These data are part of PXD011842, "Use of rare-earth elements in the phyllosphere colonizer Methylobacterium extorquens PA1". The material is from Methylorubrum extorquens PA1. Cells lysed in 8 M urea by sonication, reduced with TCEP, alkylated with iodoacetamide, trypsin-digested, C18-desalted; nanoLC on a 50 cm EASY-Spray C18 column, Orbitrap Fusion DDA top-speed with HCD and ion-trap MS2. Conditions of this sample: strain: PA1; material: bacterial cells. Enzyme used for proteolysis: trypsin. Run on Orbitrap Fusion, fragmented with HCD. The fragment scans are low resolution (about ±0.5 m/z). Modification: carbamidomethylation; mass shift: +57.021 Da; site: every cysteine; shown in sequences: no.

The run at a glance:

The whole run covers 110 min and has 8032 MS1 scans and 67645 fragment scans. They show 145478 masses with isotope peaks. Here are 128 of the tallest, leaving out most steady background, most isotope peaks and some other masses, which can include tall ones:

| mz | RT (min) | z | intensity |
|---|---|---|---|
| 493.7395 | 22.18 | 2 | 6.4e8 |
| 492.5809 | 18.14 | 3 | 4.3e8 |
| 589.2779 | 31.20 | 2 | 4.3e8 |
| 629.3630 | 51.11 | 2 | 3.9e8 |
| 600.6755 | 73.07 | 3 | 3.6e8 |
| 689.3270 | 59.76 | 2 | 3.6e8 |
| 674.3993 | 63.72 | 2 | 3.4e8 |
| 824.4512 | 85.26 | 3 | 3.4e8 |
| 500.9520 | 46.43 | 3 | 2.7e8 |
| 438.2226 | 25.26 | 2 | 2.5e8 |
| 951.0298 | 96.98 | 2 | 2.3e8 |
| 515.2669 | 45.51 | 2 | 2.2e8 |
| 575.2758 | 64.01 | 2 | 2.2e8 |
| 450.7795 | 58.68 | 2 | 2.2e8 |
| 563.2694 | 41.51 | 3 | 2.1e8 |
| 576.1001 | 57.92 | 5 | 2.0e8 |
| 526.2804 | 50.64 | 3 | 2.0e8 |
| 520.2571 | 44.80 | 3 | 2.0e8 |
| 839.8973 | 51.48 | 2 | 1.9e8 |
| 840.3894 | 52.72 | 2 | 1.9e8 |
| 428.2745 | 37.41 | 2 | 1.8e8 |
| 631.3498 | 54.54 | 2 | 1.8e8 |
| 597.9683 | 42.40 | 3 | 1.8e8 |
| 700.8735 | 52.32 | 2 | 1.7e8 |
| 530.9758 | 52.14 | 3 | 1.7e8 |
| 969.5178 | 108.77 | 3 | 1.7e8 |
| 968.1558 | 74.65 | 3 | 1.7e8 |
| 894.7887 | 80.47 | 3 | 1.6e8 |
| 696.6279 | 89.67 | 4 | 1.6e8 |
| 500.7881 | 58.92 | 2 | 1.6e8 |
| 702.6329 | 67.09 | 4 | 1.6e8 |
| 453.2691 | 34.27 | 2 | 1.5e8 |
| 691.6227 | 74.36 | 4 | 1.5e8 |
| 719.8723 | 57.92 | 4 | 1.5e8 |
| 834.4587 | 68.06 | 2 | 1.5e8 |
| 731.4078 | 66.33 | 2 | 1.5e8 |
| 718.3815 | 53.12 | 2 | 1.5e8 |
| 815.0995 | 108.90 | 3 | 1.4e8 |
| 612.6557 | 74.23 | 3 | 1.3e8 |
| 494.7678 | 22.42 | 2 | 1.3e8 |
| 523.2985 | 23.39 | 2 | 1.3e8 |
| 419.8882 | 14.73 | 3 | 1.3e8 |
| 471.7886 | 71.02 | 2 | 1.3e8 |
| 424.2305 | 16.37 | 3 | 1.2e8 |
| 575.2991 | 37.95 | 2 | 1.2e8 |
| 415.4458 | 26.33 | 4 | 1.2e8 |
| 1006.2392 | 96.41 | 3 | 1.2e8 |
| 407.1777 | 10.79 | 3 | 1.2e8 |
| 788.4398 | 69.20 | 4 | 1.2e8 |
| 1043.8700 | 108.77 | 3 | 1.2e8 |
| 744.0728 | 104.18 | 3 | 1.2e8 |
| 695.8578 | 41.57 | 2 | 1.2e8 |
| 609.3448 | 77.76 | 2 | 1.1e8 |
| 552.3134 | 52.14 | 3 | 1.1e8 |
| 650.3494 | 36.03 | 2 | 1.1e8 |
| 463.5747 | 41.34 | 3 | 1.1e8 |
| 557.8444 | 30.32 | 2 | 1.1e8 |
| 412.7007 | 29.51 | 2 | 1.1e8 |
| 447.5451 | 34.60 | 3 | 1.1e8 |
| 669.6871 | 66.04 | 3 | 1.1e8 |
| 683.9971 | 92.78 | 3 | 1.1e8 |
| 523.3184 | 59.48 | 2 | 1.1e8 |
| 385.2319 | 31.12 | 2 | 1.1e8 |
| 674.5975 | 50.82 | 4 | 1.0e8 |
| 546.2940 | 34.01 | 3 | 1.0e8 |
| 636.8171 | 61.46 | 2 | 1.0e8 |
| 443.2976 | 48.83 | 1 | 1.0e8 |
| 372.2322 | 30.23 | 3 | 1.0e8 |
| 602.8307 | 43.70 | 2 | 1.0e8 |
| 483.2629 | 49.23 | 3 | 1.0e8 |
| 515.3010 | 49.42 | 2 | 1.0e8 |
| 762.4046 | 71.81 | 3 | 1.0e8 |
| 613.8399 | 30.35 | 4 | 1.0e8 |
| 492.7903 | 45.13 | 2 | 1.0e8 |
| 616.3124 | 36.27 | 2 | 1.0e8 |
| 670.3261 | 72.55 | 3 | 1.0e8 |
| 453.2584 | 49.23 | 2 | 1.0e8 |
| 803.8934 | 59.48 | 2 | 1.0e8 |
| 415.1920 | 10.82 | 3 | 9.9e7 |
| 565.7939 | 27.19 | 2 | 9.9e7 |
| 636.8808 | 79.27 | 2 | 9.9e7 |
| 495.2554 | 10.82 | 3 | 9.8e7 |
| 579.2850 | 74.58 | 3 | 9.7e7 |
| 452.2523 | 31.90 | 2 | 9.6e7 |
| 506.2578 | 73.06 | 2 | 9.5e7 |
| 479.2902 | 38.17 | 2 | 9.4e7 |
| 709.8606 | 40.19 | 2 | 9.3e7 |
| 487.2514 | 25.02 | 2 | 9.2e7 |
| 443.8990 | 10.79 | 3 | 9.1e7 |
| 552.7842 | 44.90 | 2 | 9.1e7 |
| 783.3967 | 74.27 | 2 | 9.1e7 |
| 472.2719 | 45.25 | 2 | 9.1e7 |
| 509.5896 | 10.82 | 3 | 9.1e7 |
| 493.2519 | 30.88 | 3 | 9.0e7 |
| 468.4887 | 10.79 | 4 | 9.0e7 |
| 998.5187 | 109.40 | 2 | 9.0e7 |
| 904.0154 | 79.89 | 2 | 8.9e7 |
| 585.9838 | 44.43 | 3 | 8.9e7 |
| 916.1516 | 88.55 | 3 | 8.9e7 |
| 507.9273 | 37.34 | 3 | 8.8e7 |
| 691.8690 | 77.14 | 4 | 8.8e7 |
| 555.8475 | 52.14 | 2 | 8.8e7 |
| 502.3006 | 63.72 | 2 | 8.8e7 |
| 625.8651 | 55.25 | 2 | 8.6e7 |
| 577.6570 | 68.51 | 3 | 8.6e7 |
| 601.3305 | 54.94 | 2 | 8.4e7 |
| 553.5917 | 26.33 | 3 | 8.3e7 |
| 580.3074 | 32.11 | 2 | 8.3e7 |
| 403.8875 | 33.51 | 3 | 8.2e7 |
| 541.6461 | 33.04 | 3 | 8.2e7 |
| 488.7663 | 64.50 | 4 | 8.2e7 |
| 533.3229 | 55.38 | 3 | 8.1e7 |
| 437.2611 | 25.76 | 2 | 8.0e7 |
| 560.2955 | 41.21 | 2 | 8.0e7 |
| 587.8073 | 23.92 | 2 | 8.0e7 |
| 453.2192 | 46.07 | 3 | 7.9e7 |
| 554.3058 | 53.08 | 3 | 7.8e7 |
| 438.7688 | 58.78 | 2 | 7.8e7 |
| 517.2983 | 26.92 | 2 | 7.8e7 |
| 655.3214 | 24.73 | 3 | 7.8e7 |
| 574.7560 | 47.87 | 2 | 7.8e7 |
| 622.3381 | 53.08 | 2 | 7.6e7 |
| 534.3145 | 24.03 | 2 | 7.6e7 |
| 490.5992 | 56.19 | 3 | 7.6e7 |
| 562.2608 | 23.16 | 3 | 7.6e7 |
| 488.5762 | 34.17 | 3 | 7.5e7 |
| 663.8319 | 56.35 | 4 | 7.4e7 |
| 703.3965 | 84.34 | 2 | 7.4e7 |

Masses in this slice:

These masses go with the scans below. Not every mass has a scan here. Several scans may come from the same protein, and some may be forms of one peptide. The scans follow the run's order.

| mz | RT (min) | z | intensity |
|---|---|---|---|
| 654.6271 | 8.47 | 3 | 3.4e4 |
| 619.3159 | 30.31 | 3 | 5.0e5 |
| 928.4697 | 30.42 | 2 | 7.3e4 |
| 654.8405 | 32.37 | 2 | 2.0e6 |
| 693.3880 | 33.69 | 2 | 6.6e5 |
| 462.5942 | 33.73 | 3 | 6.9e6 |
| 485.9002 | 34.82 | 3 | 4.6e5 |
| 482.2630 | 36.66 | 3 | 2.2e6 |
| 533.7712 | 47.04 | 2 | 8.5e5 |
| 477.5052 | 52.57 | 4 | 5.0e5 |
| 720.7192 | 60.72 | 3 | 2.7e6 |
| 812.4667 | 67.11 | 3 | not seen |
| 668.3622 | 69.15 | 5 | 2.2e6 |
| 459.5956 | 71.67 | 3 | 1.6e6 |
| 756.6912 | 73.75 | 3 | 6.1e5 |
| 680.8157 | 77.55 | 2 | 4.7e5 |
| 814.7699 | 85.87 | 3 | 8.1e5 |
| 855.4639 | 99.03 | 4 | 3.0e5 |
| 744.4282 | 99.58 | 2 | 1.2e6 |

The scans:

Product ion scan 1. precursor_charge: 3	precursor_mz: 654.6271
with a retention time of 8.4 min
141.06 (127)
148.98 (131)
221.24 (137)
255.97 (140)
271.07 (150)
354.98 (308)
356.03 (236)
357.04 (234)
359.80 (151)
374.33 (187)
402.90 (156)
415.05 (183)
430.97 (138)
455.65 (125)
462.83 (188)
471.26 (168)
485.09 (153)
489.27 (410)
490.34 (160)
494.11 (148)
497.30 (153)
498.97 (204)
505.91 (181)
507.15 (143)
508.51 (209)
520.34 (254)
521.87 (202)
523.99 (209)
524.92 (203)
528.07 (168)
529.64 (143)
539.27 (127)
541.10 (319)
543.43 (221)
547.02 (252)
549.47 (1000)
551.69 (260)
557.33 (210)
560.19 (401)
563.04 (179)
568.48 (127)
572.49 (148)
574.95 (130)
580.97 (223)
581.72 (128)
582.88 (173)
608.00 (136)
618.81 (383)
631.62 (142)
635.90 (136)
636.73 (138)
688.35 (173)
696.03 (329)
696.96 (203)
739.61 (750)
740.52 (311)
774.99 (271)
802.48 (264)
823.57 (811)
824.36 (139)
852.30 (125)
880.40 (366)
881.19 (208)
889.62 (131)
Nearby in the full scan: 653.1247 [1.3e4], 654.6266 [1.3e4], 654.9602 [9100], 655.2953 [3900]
Annotated peaks: 549.47 y19+++, 823.57 y19++, 739.61 y17++, 489.27 y4, 560.19 y5, 880.40 y21++, 696.03 y16++, 774.99 y18++, 802.48 y9, 374.33 y3, 688.35 y7, 471.26 y4-H2O, 490.34 y4 13C, 889.62 y10, 852.30 y20++
Match: SDGGPASGRGGSSSGGGAADQAR, confident
Protein: Uncharacterized protein (BK022_03290, A0A1S1P9C9, Methylorubrum extorquens)

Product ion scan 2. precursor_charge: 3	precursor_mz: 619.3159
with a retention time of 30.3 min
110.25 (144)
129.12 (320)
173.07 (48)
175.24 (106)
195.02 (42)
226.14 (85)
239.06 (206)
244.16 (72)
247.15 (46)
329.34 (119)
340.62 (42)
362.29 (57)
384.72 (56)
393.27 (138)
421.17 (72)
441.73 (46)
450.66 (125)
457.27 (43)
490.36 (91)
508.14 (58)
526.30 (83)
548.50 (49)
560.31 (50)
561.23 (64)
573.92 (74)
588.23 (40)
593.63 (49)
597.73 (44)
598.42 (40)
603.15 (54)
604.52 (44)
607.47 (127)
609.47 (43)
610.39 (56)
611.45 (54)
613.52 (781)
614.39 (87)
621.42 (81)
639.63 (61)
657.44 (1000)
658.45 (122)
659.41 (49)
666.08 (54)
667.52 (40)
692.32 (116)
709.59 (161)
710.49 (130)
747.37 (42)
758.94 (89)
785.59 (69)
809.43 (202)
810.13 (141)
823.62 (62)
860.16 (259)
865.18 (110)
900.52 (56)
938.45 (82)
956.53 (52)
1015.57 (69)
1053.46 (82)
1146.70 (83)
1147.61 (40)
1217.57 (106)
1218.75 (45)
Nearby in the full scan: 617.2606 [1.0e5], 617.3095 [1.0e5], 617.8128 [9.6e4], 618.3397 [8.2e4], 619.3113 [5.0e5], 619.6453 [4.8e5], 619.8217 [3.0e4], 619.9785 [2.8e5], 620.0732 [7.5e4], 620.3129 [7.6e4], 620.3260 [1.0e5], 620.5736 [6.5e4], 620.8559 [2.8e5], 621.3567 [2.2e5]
Annotated peaks: 657.44 y6, 613.52 prec-H2O+++, 860.16 y16++, 239.06 b2, 809.43 y15++, 709.59 y13++, 110.25 Imm-H, 393.27 y7++, 450.66 y8++, 658.45 y6 13C, 329.34 y6++, 692.32 b13++ or b7-H2O, 1217.57 y11, 175.24 y1, 758.94 y14++, 526.30 b5, 1146.70 y10, 1053.46 b10-H2O, 938.45 b9-H2O, 621.42 b6-H2O, 1015.57 y9, 785.59 y7, 900.52 y8, 666.08 y12++, 956.53 b9, 560.31 y5, 1218.75 y11 13C, 609.47 y11++, 1147.61 y10 13C
Match: HTTVSIAMDDKPSQAVR, confident
Protein: Phosphate acyltransferase (plsX, A0A2N9AT42, Methylorubrum extorquens)

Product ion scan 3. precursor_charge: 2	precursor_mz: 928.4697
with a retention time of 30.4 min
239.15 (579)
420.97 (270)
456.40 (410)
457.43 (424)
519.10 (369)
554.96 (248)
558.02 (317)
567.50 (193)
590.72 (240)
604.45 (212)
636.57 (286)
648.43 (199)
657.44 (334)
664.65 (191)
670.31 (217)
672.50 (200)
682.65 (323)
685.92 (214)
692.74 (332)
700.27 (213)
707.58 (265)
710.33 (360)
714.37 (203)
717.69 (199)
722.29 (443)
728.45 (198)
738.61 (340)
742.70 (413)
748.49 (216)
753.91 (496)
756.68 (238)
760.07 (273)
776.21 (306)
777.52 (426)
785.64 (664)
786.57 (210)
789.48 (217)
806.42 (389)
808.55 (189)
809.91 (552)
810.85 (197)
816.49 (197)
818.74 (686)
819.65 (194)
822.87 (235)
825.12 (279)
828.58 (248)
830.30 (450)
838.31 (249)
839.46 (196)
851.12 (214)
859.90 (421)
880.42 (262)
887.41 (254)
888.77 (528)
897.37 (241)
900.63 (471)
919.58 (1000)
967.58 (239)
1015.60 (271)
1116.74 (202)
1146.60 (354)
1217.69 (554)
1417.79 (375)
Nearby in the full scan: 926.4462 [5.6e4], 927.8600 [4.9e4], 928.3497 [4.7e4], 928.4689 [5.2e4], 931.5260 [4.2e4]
The same neutral mass as scan 2, in a different charge state and at about the same time. The peaks in common include that scan's b2, y6, y7, y8, y9, y10, y11 and y16++.
Annotated peaks: 919.58 prec-H2O++, 785.64 y7, 239.15 b2, 1217.69 y11, 900.63 y8, 859.90 y16++, 1417.79 y13, 710.33 b7, 1146.60 y10, 657.44 y6, 1015.60 y9, 851.12 y16-H2O++, 786.57 y7 13C
Match: HTTVSIAMDDKPSQAVR, confident
Protein: Phosphate acyltransferase (plsX, A0A2N9AT42, Methylorubrum extorquens)

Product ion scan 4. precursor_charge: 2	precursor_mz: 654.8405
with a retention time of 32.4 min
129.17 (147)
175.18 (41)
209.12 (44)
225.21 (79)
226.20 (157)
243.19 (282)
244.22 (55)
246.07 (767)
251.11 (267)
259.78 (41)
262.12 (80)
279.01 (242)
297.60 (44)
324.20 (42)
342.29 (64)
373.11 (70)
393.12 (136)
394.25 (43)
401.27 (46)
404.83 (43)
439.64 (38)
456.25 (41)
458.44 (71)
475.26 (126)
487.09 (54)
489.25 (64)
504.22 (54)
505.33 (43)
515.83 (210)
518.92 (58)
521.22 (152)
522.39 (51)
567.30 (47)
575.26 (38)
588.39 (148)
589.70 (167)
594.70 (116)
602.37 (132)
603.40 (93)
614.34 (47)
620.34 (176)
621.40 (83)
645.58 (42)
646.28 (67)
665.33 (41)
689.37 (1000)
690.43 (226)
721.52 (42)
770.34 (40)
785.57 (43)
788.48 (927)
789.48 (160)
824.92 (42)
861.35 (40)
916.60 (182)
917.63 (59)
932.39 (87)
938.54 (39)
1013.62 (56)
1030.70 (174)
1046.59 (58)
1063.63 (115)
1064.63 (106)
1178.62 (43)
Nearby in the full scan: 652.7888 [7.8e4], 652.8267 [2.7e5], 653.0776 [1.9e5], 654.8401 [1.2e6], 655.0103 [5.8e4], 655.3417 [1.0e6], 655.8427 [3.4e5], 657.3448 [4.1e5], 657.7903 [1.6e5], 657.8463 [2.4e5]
Annotated peaks: 246.07 y2, 589.70 y12++, 1063.63 b11, 373.11 b4, 1046.59 b11-NH3, 504.22 y10++, 487.09 b5, 567.30 b6-NH3
Match: MAVANPAVPPDAR, likely
Protein: a variant or close relative of 5-hydroxyisourate hydrolase (Mchl_2064, B7KWU4, Methylorubrum extorquens), if the peptide is right

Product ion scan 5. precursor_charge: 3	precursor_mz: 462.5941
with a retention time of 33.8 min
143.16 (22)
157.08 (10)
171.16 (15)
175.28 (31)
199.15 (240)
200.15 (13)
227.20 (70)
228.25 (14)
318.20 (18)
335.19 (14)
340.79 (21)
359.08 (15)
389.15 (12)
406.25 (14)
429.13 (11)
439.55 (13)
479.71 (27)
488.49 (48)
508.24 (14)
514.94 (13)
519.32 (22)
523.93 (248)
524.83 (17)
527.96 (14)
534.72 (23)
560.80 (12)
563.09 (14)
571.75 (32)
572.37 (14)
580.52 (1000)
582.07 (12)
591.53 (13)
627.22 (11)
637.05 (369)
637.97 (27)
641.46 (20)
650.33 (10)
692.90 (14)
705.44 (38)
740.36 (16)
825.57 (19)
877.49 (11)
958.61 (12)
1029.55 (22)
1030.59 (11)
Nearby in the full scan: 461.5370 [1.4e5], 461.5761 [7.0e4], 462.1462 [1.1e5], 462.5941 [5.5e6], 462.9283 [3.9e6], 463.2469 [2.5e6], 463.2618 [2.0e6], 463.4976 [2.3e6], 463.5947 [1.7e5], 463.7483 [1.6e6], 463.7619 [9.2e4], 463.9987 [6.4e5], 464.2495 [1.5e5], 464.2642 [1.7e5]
Annotated peaks: 580.52 y10++, 637.05 y11++, 523.93 y9++, 199.15 a2, 227.20 b2, 488.49 y8++, 705.44 y6, 175.28 y1, 519.32 y4, 1029.55 y9-NH3, 1030.59 y9-NH3 13C
Match: ILIANRGEIACR, confident
Protein: propionyl-CoA carboxylase (Mchl_3221, B7KT29, Methylorubrum extorquens)

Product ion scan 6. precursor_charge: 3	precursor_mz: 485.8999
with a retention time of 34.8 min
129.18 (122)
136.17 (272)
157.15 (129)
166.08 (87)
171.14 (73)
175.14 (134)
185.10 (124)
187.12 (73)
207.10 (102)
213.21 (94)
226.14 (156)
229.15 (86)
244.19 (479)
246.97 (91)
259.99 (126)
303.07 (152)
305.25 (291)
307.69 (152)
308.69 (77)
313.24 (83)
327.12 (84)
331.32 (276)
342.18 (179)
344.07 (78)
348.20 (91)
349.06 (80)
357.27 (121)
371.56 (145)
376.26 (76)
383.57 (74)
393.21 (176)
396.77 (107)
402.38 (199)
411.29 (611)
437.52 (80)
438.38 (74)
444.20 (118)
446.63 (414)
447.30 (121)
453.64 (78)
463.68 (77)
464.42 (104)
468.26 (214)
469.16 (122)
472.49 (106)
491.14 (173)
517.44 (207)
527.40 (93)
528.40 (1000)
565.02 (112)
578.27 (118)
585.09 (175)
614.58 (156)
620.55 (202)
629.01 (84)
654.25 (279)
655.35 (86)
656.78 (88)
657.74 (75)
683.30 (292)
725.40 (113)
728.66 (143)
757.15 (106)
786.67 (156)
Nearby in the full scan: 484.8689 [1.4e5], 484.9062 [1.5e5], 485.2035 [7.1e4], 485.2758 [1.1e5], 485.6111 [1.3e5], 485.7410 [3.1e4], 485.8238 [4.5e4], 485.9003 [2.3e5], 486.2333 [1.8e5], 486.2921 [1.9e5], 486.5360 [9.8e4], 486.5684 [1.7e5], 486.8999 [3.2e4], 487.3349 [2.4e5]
Annotated peaks: 528.40 y8++, 411.29 y6++, 446.63 y7++ or y3, 331.32 y2, 136.17 Imm-Y, 620.55 y10++, 585.09 y9++, 175.14 y1, 313.24 y2-H2O
Match: ESALYAPDYDRR, confident
Protein: Precorrin-4 C(11)-methyltransferase (cobM, A0AAX3WJX2, Methylorubrum extorquens)

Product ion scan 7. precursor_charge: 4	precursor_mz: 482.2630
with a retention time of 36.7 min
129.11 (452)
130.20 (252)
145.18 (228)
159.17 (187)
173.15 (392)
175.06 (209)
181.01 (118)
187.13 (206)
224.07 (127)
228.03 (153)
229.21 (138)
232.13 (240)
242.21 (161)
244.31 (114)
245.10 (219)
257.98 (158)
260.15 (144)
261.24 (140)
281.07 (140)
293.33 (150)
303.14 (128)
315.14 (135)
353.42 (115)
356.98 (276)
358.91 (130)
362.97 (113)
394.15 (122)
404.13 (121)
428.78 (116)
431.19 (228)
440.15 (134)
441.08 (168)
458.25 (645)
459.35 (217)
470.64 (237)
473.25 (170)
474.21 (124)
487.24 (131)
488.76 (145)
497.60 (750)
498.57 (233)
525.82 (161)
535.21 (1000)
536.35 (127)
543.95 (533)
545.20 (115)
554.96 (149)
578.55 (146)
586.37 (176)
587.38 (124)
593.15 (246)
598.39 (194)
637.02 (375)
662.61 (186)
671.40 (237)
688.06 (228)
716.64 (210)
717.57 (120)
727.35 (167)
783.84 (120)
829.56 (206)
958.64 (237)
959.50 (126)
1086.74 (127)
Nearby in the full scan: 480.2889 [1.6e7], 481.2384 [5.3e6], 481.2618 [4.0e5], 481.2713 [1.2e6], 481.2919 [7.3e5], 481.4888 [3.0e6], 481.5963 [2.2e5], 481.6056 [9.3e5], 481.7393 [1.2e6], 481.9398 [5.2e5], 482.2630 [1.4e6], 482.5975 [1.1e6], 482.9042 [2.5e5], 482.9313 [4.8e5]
Annotated peaks: 535.21 y11++ or b11++, 175.06 y1, 358.91 y6++
Match: MTVHFIGAGPGAADLITVR, unlikely
Protein: Precorrin-4 C(11)-methyltransferase (cobM, A0AAX3WJX2, Methylorubrum extorquens), if the peptide is right

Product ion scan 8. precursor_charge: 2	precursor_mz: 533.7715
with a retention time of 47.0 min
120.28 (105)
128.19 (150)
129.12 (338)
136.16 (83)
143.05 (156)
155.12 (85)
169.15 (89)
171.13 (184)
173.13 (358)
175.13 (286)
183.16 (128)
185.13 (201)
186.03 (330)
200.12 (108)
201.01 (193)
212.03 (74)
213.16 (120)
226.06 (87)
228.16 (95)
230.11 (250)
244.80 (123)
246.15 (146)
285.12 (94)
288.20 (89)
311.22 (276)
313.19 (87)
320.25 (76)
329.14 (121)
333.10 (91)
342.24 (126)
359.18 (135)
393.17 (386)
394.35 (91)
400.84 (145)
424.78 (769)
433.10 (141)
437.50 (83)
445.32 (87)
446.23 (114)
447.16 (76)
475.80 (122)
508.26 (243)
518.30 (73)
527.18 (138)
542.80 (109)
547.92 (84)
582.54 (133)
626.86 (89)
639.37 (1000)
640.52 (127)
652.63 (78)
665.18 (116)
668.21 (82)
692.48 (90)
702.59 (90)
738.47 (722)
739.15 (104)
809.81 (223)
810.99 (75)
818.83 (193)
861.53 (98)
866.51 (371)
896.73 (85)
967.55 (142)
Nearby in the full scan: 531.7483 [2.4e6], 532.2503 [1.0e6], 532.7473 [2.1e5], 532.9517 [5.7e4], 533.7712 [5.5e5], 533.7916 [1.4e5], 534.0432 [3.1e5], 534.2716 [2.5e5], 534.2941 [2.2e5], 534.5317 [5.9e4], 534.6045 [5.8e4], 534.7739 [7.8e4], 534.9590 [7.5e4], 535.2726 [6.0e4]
Annotated peaks: 639.37 y5, 424.78 y7-H2O++, 738.47 y6, 393.17 y3, 866.51 y7, 173.13 a2, 175.13 y1, 311.22 b3-H2O, 508.26 y4, 201.01 b2, 246.15 y2, 967.55 y8, 183.16 b2-H2O, 640.52 y5 13C, 329.14 b3, 120.28 Imm-F, 228.16 y2-H2O, 394.35 y3 13C, 320.25 y5++
Match: VTQVMDFAR, confident
Protein: ATP-dependent Clp protease adapter protein ClpS (clpS, A0A1S1P5P5, Methylorubrum extorquens)

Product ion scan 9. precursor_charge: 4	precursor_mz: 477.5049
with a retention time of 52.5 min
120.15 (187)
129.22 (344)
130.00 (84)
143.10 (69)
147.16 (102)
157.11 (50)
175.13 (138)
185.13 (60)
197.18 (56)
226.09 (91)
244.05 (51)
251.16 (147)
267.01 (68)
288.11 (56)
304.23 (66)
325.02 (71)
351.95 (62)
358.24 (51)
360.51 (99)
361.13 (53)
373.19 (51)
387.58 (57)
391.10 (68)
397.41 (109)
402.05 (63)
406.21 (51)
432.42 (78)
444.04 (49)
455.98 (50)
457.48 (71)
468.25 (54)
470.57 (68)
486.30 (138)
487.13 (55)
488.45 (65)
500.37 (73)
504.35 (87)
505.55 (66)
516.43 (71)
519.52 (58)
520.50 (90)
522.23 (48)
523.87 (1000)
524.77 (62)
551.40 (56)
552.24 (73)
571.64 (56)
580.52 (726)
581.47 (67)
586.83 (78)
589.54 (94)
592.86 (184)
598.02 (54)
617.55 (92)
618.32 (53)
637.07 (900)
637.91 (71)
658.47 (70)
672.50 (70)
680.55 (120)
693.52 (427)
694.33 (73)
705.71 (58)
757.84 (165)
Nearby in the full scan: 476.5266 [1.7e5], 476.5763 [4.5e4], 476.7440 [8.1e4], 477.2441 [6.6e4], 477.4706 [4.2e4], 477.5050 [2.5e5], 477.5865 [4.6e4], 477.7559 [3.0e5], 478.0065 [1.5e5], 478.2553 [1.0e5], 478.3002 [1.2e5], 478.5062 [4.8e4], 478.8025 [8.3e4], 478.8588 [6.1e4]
Compared with scan 5, this peptide measures about 521.23 Da heavier. Shared peaks include that scan's y1, y10++ and y11++.
Annotated peaks: 523.87 y9++ or b9++, 637.07 y11++, 580.52 y10++, 693.52 y12++, 120.15 Imm-F, 592.86 y15+++ or b10-H2O++, 757.84 y13++, 251.16 a2, 175.13 y1, 504.35 b4-H2O, 406.21 y3, 522.23 b4
Match: MFDKILIANRGEIACR, confident
Protein: propionyl-CoA carboxylase (Mchl_3221, B7KT29, Methylorubrum extorquens)

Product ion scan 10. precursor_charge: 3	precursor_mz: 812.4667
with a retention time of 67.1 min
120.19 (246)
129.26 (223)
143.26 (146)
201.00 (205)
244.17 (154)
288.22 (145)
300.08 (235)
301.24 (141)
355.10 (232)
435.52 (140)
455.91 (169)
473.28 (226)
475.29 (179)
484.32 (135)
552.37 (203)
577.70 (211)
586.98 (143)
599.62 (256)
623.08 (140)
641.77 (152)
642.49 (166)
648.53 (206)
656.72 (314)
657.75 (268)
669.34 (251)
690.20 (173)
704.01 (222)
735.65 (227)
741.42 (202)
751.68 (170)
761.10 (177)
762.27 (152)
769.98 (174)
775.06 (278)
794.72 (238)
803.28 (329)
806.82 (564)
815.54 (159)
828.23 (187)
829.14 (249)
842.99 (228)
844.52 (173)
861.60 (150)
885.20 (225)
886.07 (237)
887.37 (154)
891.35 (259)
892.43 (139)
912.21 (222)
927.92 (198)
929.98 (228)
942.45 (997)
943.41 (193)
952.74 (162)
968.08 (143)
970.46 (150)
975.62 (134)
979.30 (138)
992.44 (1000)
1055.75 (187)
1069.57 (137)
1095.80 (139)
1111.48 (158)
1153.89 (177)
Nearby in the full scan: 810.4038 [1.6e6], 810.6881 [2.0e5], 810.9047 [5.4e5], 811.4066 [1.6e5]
Annotated peaks: 942.45 y18++, 552.37 b5, 828.23 y16++, 1055.75 y10, 642.49 y5, 641.77 b12++, 288.22 y2, 1069.57 b10
Match: LTTHVLDTSTGRPAAGLTLQLLR with an M+1 precursor, probable
Protein: 5-hydroxyisourate hydrolase (Mchl_2064, B7KWU4, Methylorubrum extorquens)

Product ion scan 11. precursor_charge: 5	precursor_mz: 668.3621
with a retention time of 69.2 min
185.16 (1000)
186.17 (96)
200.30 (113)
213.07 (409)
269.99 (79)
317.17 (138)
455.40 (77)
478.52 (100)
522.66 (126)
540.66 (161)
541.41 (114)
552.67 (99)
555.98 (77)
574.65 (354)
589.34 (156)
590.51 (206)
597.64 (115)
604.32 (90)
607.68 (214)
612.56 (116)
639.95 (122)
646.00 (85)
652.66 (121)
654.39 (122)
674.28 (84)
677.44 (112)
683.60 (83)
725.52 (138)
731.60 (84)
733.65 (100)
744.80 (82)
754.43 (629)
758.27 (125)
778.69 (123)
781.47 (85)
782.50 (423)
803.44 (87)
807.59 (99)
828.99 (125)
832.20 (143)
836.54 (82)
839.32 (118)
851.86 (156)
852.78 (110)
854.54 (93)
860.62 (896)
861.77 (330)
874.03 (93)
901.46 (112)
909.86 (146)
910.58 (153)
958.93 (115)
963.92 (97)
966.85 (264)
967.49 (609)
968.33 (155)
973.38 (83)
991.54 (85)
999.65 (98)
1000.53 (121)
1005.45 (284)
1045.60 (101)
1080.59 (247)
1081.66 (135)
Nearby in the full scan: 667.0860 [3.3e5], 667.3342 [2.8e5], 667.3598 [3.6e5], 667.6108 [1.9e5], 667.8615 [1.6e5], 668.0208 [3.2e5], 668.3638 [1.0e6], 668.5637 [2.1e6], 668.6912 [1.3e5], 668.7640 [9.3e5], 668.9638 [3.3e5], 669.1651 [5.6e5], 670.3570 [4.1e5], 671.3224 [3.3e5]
Annotated peaks: 185.16 a2, 860.62 y16++, 213.07 b2, 574.65 y5, 966.85 y27+++ or y18++, 590.51 b11++, 832.20 y15++, 317.17 y3, 652.66 y12++, 807.59 b7-H2O
Match: IVLDVERPTVGLLNVGTEEMKGNEAVKEAAR, probable
Protein: Phosphate acyltransferase (plsX, A0A2N9AT42, Methylorubrum extorquens)

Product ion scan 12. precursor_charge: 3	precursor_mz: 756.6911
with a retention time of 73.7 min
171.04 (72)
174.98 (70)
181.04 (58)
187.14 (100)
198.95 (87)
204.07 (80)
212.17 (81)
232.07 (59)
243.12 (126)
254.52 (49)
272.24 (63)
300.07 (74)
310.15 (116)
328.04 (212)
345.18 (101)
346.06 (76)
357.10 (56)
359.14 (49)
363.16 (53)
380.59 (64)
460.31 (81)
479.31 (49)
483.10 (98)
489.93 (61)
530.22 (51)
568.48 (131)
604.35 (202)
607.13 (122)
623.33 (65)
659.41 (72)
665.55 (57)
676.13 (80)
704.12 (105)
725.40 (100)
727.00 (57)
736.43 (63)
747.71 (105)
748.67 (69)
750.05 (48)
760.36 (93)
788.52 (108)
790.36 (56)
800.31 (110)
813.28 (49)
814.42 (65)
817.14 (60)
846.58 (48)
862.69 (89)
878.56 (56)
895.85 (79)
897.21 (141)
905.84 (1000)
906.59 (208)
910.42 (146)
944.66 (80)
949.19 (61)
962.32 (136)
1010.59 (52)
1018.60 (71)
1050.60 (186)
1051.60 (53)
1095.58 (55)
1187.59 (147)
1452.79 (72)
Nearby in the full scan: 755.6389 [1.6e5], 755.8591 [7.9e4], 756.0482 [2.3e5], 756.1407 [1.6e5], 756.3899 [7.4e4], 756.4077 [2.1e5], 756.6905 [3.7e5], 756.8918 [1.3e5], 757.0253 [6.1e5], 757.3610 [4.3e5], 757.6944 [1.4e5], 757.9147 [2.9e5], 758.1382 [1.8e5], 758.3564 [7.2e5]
Annotated peaks: 905.84 y16++, 328.04 b3-H2O or y3-NH3, 604.35 y16+++, 1050.60 y10, 1187.59 y11, 962.32 y17++ or b17++, 310.15 y6++, 800.31 y14++ or b7-NH3, 345.18 y3, 460.31 y4, 676.13 y12++, 174.98 y1, 232.07 y2, 1051.60 y10 13C, 846.58 y8
Match: ESELPNFTYHGFVEGTDLGR, confident
Protein: Phosphate acyltransferase (plsX, A0A2N9AT42, Methylorubrum extorquens)

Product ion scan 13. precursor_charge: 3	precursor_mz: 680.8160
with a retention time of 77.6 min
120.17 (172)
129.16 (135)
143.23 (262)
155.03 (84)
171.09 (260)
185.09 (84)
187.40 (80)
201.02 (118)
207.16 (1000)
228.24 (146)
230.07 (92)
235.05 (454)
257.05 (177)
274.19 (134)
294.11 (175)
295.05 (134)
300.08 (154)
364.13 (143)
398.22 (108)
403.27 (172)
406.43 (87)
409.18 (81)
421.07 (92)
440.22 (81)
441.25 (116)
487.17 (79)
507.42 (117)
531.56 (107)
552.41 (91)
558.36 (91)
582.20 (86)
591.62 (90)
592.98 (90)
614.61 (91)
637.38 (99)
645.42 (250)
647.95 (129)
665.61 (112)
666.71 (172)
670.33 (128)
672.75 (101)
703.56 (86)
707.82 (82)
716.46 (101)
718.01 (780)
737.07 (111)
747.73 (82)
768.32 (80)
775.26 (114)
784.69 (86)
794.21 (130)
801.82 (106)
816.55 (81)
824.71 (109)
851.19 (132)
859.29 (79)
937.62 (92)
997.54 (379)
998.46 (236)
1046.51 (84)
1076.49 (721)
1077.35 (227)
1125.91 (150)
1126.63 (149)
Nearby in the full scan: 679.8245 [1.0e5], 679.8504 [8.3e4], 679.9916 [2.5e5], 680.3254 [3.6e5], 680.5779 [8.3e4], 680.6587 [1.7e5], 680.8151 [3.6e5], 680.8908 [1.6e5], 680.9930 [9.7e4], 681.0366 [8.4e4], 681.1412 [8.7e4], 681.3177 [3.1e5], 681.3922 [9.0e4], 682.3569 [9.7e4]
Annotated peaks: none
Match: no reliable match

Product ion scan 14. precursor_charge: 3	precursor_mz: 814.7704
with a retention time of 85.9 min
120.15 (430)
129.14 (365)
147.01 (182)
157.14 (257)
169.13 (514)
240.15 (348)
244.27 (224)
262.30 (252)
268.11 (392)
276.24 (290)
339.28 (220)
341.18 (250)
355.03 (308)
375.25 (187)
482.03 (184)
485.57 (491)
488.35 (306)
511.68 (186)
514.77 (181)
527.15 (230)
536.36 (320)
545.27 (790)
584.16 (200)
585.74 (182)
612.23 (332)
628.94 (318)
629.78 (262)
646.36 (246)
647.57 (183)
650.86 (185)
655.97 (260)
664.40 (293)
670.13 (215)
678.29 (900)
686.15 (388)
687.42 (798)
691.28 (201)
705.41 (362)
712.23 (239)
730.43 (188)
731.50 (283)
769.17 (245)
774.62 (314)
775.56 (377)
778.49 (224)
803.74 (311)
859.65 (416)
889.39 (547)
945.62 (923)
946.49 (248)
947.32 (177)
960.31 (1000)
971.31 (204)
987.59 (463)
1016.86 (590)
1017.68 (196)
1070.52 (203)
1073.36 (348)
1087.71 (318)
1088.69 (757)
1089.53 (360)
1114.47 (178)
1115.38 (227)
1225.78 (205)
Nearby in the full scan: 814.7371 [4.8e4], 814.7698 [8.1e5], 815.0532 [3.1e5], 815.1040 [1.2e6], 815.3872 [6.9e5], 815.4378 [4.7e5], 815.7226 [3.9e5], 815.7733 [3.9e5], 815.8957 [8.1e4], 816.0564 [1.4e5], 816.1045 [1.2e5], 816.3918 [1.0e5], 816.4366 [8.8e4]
Annotated peaks: 945.62 y9, 678.29 y14++ or b12++, 545.27 y5 or b9++, 1088.69 b9, 1016.86 y10, 987.59 b8, 859.65 b7, 775.56 y7, 129.14 y1-H2O, 1089.53 b9 13C, 628.94 b11++, 1087.71 y11, 488.35 y4, 276.24 y2, 946.49 y9 13C, 646.36 y6, 769.17 b15-H2O++, 1017.68 y10 13C, 730.43 b6, 375.25 y3
Match: TIRDMLEQTPAVAAGLETGLVEK, confident
Protein: Phosphate acyltransferase (plsX, A0A2N9AT42, Methylorubrum extorquens)

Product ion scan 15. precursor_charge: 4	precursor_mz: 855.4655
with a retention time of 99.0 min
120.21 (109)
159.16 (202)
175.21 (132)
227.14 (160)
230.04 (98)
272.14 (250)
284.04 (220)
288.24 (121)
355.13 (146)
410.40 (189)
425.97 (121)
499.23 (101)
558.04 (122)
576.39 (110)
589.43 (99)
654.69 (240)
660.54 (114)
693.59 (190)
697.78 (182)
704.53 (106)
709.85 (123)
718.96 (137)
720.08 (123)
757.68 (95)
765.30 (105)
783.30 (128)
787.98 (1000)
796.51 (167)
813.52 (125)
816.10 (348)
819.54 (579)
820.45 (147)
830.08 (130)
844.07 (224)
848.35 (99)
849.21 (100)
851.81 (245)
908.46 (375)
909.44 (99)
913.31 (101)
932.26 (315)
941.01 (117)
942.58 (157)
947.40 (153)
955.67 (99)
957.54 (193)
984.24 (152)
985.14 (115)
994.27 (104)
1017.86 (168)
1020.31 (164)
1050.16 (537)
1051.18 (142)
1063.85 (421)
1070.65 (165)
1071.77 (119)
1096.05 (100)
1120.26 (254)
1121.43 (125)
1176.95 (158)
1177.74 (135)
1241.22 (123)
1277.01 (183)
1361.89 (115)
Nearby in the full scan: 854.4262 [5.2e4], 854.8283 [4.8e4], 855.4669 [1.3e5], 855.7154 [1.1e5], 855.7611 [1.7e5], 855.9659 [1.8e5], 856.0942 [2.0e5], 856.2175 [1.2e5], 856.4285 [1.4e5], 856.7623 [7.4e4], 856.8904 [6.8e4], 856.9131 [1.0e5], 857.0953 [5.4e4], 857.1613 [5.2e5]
Annotated peaks: 1050.16 y31+++, 1063.85 y20++, 908.46 y26+++, 932.26 y27+++ or y17-H2O++, 1120.26 y21++, 272.14 b3, 851.81 y24+++, 844.07 y15++, 159.16 b2, 957.54 y8, 1277.01 y24++, 1017.86 y30+++, 1070.65 y9, 1020.31 y19++, 1176.95 y22++, 175.21 y1, 1241.22 y23++, 288.24 y2, 1071.77 y9 13C, 941.01 y17++, 1361.89 y26++
Match: SALPADAAGLAELLSASGHPVPSHVLAEQLEVLR, confident
Protein: Putative Acetyltransferase (TK0001_5167, A0A2N9AWR2, Methylorubrum extorquens)

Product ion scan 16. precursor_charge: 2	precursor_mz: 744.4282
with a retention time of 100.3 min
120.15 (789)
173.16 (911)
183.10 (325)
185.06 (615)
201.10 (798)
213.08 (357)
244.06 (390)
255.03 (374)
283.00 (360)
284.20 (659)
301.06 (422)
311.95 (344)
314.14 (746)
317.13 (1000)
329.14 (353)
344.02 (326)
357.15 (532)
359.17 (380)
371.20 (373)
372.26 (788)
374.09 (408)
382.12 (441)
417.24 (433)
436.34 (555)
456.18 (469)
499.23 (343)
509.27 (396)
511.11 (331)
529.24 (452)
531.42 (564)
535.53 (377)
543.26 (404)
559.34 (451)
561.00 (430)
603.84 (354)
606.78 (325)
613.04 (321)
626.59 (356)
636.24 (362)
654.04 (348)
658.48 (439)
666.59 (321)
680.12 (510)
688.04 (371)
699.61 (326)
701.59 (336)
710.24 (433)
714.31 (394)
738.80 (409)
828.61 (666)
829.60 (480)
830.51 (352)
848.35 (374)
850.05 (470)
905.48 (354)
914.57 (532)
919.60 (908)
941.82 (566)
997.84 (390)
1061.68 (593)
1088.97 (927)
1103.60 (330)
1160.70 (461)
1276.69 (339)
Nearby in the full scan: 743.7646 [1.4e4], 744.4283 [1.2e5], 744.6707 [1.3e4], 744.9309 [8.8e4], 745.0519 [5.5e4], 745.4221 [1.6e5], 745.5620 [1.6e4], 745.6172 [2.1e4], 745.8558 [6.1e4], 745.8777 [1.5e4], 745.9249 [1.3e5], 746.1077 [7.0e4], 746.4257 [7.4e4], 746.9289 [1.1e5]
Annotated peaks: 1088.97 y10, 120.15 Imm-F, 828.61 y8, 941.82 y9, 658.48 y6, 301.06 b4, 244.06 b3
Match: AN(+0.98)GGVFLGLEGIVIK, confident
Protein: Phosphate acyltransferase (plsX, A0A2N9AT42, Methylorubrum extorquens)

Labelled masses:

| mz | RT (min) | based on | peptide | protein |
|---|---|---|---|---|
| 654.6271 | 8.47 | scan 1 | SDGGPASGRGGSSSGGGAADQAR | Uncharacterized protein (A0A1S1P9C9) |
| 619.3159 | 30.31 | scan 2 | HTTVSIAMDDKPSQAVR | plsX |
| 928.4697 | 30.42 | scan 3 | HTTVSIAMDDKPSQAVR | plsX |
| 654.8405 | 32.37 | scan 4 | MAVANPAVPPDAR (uncertain) | a variant or close relative of 5-hydroxyisourate hydrolase (B7KWU4), if the peptide is right |
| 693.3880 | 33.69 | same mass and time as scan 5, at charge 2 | ILIANRGEIACR | propionyl-CoA carboxylase (B7KT29) |
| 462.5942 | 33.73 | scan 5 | ILIANRGEIACR | propionyl-CoA carboxylase (B7KT29) |
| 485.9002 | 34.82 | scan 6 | ESALYAPDYDRR | cobM |
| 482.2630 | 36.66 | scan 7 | MTVHFIGAGPGAADLITVR (only a guess) | cobM, if the peptide is right |
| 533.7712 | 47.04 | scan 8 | VTQVMDFAR | clpS |
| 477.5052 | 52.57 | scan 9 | MFDKILIANRGEIACR | propionyl-CoA carboxylase (B7KT29) |
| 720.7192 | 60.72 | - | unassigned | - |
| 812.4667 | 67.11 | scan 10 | LTTHVLDTSTGRPAAGLTLQLLR with an M+1 precursor | 5-hydroxyisourate hydrolase (B7KWU4) |
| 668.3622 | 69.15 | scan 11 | IVLDVERPTVGLLNVGTEEMKGNEAVKEAAR | plsX |
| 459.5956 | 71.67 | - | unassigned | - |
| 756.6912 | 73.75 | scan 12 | ESELPNFTYHGFVEGTDLGR | plsX |
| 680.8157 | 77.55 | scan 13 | unassigned | - |
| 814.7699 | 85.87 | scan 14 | TIRDMLEQTPAVAAGLETGLVEK | plsX |
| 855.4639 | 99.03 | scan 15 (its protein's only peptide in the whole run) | SALPADAAGLAELLSASGHPVPSHVLAEQLEVLR | Putative Acetyltransferase (A0A2N9AWR2) (rests on one peptide) |
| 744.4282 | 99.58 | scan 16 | AN(+0.98)GGVFLGLEGIVIK | plsX |

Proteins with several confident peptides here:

- Scans 2, 3, 11, 12, 14 and 16: 5 peptides of Phosphate acyltransferase (plsX, A0A2N9AT42, Methylorubrum extorquens). These scans cover residues 64-80, 171-201, 205-224, 288-302 and 330-352 of its 352 residues.
- Scans 5 and 9: 2 peptides of propionyl-CoA carboxylase (Mchl_3221, B7KT29, Methylorubrum extorquens). These scans cover residues 1-16 of its 667 residues.